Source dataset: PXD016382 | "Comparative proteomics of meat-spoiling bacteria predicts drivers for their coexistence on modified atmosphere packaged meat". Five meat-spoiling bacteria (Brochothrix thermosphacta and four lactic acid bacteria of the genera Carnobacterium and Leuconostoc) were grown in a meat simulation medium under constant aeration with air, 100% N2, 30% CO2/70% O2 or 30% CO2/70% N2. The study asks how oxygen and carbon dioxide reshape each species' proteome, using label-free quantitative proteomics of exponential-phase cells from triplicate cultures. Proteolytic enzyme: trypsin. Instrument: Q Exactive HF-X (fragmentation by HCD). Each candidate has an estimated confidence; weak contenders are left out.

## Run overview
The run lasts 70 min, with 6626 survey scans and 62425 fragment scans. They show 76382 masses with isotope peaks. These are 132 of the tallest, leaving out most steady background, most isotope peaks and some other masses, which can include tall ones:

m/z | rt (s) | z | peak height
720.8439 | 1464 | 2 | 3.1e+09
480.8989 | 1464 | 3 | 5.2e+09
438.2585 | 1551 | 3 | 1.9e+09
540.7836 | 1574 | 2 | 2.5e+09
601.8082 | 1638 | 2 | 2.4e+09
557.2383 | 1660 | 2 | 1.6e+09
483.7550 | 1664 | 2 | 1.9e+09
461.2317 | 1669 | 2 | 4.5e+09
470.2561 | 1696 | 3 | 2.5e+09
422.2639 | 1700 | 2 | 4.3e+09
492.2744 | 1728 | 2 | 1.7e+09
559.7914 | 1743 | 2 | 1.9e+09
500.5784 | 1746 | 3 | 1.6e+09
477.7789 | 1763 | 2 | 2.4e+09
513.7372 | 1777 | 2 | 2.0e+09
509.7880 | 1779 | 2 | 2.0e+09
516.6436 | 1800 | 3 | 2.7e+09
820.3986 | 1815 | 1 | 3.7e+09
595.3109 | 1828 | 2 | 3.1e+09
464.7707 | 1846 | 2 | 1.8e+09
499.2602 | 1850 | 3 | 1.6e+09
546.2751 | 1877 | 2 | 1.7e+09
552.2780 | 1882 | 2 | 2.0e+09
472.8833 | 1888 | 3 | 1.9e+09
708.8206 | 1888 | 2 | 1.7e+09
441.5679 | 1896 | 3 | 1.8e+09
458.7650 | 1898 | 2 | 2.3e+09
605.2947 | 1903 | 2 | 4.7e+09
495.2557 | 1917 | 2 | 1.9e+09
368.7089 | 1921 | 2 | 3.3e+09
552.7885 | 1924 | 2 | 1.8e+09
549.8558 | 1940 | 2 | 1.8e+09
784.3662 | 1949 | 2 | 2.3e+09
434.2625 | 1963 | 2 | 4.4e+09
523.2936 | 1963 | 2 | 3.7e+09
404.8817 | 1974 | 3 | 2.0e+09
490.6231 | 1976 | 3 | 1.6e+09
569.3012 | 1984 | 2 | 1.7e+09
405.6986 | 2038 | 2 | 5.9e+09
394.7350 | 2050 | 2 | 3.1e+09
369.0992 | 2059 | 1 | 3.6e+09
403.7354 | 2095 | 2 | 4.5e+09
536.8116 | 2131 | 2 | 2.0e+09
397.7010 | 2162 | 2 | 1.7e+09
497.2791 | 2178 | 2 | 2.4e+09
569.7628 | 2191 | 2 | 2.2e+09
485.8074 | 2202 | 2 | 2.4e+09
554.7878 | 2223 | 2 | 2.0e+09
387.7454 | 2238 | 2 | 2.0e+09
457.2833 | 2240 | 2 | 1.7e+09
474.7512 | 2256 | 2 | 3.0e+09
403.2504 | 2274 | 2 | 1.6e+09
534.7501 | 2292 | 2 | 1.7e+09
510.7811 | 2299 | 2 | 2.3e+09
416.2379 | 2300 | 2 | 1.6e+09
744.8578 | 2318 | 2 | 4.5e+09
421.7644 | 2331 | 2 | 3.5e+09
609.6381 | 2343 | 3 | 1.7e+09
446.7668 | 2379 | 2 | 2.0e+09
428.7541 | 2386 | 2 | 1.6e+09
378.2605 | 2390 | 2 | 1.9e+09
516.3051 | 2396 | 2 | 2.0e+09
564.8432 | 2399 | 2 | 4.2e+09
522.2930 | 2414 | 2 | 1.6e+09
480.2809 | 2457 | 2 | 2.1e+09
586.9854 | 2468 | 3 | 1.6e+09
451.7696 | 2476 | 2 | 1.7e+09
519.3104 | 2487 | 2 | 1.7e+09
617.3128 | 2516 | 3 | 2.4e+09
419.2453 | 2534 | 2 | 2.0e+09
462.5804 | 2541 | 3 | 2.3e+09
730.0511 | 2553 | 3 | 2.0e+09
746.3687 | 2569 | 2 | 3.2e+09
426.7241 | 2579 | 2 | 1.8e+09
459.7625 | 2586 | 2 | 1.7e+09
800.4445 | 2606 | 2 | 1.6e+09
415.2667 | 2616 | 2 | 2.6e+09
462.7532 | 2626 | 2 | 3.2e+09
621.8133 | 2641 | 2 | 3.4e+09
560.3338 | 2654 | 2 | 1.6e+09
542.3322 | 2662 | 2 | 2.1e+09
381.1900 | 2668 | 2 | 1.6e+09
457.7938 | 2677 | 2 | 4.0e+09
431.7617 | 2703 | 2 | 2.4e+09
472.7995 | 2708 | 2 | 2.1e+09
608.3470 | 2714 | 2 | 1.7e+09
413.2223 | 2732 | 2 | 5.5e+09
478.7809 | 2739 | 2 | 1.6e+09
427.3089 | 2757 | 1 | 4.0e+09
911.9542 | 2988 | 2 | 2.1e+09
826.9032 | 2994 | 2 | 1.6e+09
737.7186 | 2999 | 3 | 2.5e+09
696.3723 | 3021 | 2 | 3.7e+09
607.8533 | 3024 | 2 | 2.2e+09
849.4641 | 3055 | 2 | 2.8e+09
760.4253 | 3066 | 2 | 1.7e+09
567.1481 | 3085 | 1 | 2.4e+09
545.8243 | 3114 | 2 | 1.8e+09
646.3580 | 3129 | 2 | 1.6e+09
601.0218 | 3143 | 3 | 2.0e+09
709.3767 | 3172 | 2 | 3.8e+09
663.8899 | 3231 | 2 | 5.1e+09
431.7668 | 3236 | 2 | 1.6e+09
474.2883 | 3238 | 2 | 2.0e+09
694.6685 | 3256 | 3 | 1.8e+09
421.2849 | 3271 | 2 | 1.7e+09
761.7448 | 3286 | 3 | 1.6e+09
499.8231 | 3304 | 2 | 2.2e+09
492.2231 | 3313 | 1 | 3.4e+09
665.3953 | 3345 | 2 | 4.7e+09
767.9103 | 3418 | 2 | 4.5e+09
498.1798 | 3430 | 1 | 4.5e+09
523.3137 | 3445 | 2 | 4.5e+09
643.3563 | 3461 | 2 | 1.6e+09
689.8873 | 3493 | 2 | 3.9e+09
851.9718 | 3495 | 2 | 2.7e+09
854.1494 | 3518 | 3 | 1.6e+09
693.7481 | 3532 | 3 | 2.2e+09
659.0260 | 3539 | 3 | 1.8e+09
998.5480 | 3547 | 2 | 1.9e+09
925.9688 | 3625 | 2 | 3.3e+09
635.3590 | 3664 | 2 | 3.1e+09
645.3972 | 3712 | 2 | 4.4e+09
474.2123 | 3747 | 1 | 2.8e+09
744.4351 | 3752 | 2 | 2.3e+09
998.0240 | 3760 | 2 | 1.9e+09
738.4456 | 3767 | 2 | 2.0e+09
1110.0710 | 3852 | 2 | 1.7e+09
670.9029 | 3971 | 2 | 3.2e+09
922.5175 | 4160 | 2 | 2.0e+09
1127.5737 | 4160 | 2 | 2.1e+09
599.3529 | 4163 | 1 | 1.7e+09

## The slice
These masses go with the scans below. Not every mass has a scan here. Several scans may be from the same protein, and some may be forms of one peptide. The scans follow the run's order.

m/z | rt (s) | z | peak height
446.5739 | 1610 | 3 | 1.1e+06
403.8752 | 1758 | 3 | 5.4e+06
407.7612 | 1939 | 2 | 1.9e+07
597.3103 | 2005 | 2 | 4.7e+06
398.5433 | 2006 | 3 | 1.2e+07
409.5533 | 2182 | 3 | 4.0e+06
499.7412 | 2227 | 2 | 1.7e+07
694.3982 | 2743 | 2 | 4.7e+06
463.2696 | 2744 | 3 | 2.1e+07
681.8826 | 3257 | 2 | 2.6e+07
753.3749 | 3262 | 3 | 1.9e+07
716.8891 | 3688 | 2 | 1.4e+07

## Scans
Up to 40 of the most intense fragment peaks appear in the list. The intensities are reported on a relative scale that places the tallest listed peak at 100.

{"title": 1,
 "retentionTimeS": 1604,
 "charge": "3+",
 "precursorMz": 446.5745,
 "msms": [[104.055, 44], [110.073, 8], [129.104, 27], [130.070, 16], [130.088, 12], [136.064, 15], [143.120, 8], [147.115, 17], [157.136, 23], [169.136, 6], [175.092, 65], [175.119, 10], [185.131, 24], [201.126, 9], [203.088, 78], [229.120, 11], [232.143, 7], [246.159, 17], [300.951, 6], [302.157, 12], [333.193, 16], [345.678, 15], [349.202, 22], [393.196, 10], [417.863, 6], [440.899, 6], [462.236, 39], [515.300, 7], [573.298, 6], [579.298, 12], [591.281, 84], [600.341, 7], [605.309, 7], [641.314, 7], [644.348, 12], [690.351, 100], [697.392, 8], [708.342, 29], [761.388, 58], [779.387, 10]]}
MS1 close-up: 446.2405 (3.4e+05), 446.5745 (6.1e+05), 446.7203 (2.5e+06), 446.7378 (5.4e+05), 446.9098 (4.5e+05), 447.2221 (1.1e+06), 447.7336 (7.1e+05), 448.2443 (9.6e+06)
Ion assignments: 104.055 imm M, 110.073 imm H, 129.104 y1-H2O, 130.088 y1-NH3, 147.115 y1, 349.202 y6^2+, 440.899 prec-NH3^3+, 600.341 y5, 605.309 y10^2+, 641.314 b5, 697.392 y6
Likeliest peptide: KLM(+15.99)DHPPENLK
Confidence: high, 90%
Runners-up: n/a
Probable second peptide in the scan: MAVEETGR/2 at m/z 446.72, with 203.088 b2, 232.143 y2, 302.157 b3, 333.193 y3, 462.236 y4, 591.281 y5, 690.351 y6, 761.388 y7

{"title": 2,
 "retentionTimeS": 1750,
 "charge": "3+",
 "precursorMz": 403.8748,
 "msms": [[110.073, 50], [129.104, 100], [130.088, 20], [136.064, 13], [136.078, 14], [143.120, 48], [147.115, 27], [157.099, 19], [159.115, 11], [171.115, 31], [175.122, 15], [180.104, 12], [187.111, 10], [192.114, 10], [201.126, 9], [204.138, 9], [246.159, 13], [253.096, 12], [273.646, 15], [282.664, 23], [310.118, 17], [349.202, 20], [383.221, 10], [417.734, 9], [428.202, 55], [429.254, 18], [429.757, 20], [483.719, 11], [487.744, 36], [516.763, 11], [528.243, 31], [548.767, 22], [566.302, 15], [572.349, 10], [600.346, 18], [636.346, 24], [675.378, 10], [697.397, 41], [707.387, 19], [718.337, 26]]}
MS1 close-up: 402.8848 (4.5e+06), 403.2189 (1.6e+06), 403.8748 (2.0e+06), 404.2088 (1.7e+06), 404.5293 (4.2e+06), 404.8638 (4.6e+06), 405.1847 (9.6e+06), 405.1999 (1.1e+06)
Compared with scan 1, this peptide measures about 128.10 Da lighter. Shared peaks include scan 1's y1, y5, y6 and y6^2+.
Ion assignments: 110.073 imm H, 129.104 y1-H2O, 130.088 y1-NH3, 147.115 y1, 349.202 y6^2+, 417.734 y7^2+, 548.767 y9^2+, 600.346 y5, 697.397 y6
Likeliest peptide: LM(+15.99)DHPPENLK
Confidence: very high, 99%
Runners-up: n/a

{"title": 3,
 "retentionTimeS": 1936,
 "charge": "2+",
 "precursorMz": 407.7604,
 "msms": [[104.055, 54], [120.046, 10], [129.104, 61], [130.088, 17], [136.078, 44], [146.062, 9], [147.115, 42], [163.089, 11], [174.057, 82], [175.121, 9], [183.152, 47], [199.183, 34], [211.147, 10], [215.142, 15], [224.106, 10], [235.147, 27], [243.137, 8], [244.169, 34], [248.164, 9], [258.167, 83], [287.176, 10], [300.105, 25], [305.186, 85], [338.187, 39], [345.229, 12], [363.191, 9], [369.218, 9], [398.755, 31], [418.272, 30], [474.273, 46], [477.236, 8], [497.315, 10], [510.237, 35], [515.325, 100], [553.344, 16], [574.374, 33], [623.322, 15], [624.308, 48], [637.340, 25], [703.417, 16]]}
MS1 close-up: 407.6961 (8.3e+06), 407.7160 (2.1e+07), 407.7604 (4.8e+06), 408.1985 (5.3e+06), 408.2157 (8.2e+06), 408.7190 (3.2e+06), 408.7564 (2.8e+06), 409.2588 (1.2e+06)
Ion assignments: 130.088 y1-NH3, 147.115 y1, 244.169 y2, 398.755 prec-H2O^2+, 553.344 b5-H2O
Likeliest peptide: ESIKIPK
Confidence: high, 85%
Runners-up: n/a

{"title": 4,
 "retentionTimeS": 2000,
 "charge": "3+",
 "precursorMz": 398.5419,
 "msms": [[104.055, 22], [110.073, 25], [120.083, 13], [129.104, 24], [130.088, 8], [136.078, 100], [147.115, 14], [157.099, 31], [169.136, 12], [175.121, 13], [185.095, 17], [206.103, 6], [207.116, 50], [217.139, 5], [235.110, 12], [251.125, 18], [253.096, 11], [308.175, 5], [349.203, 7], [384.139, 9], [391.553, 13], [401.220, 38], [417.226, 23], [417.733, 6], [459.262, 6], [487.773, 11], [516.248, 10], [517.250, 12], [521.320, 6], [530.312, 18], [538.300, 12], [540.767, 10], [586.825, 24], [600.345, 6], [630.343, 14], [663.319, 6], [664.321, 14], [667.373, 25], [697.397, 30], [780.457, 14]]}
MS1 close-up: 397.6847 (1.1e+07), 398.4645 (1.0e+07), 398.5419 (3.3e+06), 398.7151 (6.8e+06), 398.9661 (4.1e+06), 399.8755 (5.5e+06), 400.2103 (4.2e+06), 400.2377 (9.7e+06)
Relative to scan 2, this peptide measures about 16.00 Da lighter. The peaks in common include that scan's y1, y5, y6, y6^2+ and y7^2+. Moved by the same mass, divided by the ion's charge: scan 2's y9^2+ to 540.767.
Ion assignments: 104.055 imm M, 110.073 imm H, 129.104 y1-H2O, 130.088 y1-NH3, 147.115 y1, 217.139 a2, 349.203 y6^2+, 417.733 y7^2+, 540.767 y9^2+, 600.345 y5, 697.397 y6
Likeliest peptide: LMDHPPENLK
Confidence: very high, 99%
Runners-up: n/a
Probable second peptide in the scan: YAPSPTGHLHIGNAR/4 at m/z 398.46, with 175.121 y1, 235.110 b2, 417.226 y4, 530.312 y5, 667.373 y6, 780.457 y7

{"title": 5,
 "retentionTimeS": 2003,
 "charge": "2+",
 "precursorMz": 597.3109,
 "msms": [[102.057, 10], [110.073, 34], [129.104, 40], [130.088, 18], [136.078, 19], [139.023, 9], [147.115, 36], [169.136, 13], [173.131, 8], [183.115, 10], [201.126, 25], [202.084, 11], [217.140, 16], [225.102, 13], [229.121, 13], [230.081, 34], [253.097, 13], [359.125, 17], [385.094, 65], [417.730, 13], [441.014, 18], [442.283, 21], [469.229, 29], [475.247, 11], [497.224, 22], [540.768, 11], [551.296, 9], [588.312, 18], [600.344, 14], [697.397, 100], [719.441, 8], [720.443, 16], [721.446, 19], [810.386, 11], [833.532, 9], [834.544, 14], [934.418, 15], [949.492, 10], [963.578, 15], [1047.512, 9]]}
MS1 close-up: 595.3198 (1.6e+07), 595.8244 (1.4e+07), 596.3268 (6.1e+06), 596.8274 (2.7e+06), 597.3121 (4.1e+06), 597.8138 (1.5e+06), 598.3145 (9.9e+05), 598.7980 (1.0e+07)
Same neutral mass as scan 4, in a different charge state and at about the same time. The peaks in common include scan 4's y1, y5, y6, y7^2+ and y9^2+.
Ion assignments: 102.057 imm E, 110.073 imm H, 129.104 y1-H2O, 130.088 y1-NH3, 147.115 y1, 217.140 a2, 417.730 y7^2+, 469.229 a4, 475.247 y8^2+, 497.224 b4, 540.768 y9^2+, 600.344 y5, 697.397 y6, 934.418 b8, 949.492 y8, 1047.512 b9
Likeliest peptide: LMDHPPENLK
Confidence: very high, 99%
Runners-up: n/a

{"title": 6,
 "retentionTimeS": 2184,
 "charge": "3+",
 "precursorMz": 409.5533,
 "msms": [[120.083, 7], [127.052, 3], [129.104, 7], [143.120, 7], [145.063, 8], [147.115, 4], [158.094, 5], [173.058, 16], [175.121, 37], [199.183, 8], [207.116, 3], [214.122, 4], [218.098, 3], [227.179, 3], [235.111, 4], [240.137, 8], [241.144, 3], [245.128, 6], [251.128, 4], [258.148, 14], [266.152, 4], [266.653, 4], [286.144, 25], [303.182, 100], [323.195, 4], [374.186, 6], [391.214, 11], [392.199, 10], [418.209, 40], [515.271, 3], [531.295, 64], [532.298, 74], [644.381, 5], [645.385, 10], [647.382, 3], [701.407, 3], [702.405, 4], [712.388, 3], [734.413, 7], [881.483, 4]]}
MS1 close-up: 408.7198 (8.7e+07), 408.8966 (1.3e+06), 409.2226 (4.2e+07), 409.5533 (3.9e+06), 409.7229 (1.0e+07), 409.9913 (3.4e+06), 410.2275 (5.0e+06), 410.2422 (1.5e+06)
Ion assignments: 120.083 imm F, 129.104 y1-H2O, 147.115 y1, 214.122 b2, 647.382 y6, 734.413 y7, 881.483 y8
Likeliest peptide: VNMFSSADKVK with an M+1 precursor
Confidence: moderate, 80%
Runners-up: n/a

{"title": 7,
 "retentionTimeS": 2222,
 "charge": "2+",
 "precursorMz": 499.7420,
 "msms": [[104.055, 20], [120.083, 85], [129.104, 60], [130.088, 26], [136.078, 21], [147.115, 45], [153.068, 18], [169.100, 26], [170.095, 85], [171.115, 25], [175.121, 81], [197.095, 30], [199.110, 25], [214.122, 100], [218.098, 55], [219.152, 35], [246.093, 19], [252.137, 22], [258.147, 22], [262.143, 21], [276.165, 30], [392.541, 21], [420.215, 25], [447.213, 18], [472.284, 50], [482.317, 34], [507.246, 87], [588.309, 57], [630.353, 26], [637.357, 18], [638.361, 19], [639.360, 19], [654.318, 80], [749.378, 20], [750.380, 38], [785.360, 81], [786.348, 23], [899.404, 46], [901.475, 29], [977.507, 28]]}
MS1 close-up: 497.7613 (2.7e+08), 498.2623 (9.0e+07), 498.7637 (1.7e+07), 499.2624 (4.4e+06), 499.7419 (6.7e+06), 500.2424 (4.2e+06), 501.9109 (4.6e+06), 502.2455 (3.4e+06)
Ion assignments: 104.055 imm M, 120.083 imm F, 129.104 y1-H2O, 130.088 y1-NH3, 147.115 y1, 197.095 b2-NH3, 214.122 b2, 218.098 int(NM-CO), 246.093 int(NM), 262.143 y2, 420.215 y4, 507.246 y5, 654.318 y6, 785.360 y7, 899.404 y8
Likeliest peptide: VNMFSSADK
Confidence: very high, 99%
Runners-up: n/a

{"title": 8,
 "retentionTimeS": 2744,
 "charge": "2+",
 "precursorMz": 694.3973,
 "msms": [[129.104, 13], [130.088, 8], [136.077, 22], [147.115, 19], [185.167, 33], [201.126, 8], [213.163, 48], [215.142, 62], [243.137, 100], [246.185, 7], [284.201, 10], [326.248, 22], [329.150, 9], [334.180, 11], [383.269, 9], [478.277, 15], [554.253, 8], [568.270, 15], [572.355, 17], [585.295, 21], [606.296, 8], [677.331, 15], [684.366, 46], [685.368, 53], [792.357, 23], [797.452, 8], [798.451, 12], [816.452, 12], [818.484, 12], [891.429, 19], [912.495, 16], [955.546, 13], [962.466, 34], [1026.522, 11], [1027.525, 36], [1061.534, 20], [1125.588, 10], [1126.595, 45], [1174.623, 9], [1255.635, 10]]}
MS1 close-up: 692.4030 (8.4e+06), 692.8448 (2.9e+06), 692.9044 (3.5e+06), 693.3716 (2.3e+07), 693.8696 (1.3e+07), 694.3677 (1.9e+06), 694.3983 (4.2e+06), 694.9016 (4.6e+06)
Ion assignments: 129.104 y1-H2O, 130.088 y1-NH3, 136.077 imm Y, 147.115 y1, 334.180 b3, 478.277 y8^2+, 572.355 y5, 816.452 b7, 818.484 y7, 955.546 y8
Likeliest peptide: IGYVHFVPNTLK
Confidence: high, 95%
Runners-up: n/a
Probable second peptide in the scan: LVIVAVDASENTR/2 at m/z 693.88, with 213.163 b2, 326.248 b3, 606.296 y5, 677.331 y6, 792.357 y7, 891.429 y8, 962.466 y9, 1061.534 y10, 1174.623 y11

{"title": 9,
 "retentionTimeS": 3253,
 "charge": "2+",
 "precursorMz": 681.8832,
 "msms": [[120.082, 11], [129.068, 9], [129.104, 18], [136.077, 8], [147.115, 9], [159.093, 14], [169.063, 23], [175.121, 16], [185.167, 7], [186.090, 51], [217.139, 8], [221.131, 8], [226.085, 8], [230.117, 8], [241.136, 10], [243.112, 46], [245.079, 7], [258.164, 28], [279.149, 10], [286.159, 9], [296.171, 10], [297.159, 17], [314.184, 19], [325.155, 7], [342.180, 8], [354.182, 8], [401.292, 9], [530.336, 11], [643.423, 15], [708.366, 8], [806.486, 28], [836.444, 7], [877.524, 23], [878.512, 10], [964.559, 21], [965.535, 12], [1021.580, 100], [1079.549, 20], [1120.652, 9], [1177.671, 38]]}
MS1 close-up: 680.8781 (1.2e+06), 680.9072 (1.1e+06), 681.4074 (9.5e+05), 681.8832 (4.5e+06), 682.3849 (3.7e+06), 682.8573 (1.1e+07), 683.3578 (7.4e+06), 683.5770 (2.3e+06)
Ion assignments: 136.077 imm Y, 169.063 b2-NH3, 175.121 y1, 186.090 b2, 226.085 b3-NH3, 243.112 b3, 314.184 a4, 325.155 b4-NH3, 342.180 b4, 401.292 y3, 530.336 y4, 643.423 y5, 806.486 y6, 877.524 y7, 964.559 y8, 1021.580 y9, 1120.652 y10, 1177.671 y11
Likeliest peptide: GQGVGSAYLELIR
Confidence: very high, 99%
Runners-up: n/a

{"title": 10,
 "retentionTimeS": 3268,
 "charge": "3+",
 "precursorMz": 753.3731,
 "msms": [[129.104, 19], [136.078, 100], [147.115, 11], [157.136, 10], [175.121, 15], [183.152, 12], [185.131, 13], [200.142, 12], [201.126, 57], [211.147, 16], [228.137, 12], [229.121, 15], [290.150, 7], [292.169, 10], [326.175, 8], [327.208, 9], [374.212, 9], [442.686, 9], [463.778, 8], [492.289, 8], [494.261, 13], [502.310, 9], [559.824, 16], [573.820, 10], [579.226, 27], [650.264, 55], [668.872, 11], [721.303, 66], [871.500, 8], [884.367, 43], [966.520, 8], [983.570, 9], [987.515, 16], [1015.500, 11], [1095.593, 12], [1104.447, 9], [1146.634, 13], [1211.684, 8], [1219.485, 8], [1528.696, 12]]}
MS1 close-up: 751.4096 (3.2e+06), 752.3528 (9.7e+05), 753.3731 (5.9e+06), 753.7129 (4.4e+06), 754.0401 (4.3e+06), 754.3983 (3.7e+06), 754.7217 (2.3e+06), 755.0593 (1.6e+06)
Ion assignments: 136.078 imm Y, 175.121 y1, 183.152 int(LP-CO), 201.126 a2, 211.147 int(LP), 229.121 b2, 290.150 y2, 292.169 int(YK), 326.175 b3, 374.212 int(PLY), 442.686 y7^2+, 463.778 b8^2+, 502.310 int(PLYK), 579.226 y4, 650.264 y5, 721.303 y6, 884.367 y7, 1015.500 y17^2+, 1104.447 y9, 1211.684 b11, 1219.485 y10, 1528.696 y13
Likeliest peptide: DLPLYKPVIDGYYAAC(+57.02)EDR
Confidence: very high, 99%
Runners-up: n/a

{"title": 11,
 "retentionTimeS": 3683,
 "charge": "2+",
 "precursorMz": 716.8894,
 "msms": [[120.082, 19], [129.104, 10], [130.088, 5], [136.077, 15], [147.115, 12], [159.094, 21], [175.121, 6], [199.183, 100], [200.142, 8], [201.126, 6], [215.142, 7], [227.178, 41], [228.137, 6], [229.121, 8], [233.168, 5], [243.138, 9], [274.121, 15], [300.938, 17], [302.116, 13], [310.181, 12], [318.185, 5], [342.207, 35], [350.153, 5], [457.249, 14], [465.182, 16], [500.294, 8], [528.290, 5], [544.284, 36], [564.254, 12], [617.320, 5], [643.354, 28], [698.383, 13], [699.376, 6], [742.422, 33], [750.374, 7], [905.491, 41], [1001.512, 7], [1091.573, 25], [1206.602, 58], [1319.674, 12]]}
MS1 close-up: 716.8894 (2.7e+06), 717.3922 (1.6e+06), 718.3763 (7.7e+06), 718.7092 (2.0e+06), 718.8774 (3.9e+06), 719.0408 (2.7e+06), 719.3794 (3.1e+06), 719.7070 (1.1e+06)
Ion assignments: 120.082 imm F, 129.104 y1-H2O, 130.088 y1-NH3, 136.077 imm Y, 147.115 y1, 159.094 imm W, 199.183 a2, 201.126 int(LD-CO), 227.178 b2, 229.121 int(LD), 274.121 int(DW-CO), 302.116 int(DW), 310.181 y2, 342.207 b3, 350.153 int(WY), 457.249 y3, 465.182 int(DWY), 500.294 a4, 528.290 b4, 544.284 y4, 564.254 int(DWYV), 643.354 y5, 742.422 y6, 905.491 y7, 1091.573 y8, 1206.602 y9, 1319.674 y10
Likeliest peptide: ILDWYVVSFYK
Confidence: very high, 99%
Runners-up: n/a

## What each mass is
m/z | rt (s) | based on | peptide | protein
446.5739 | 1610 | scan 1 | KLM(+15.99)DHPPENLK | Glycosyltransferase family 4 protein (A0AAW9JV64)
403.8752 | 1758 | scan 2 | LM(+15.99)DHPPENLK | Glycosyltransferase family 4 protein (A0AAW9JV64)
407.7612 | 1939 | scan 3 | ESIKIPK | Glycosyltransferase family 4 protein (A0AAW9JV64)
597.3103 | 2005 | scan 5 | LMDHPPENLK | Glycosyltransferase family 4 protein (A0AAW9JV64)
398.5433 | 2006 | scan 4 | LMDHPPENLK | Glycosyltransferase family 4 protein (A0AAW9JV64)
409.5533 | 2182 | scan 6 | VNMFSSADKVK with an M+1 precursor (uncertain) | Glycosyltransferase family 4 protein (A0AAW9JV64), if the peptide is right
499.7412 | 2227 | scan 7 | VNMFSSADK | Glycosyltransferase family 4 protein (A0AAW9JV64)
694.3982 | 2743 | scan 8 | IGYVHFVPNTLK | Glycosyltransferase family 4 protein (A0AAW9JV64)
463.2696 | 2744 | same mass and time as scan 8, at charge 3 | IGYVHFVPNTLK | Glycosyltransferase family 4 protein (A0AAW9JV64)
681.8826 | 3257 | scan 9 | GQGVGSAYLELIR | Glycosyltransferase family 4 protein (A0AAW9JV64)
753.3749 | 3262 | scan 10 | DLPLYKPVIDGYYAAC(+57.02)EDR | Glycosyltransferase family 4 protein (A0AAW9JV64)
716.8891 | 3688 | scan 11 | ILDWYVVSFYK | Glycosyltransferase family 4 protein (A0AAW9JV64)

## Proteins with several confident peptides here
- Scans 1, 2, 3, 4, 5, 7, 8, 9, 10 and 11: 8 peptides of Glycosyltransferase family 4 protein (RAK27_07430, A0AAW9JV64). These scans cover residues 4-12, 15-27, 73-91, 96-106, 215-225 and 272-290 of its 352 residues. Scan 6 may belong here too.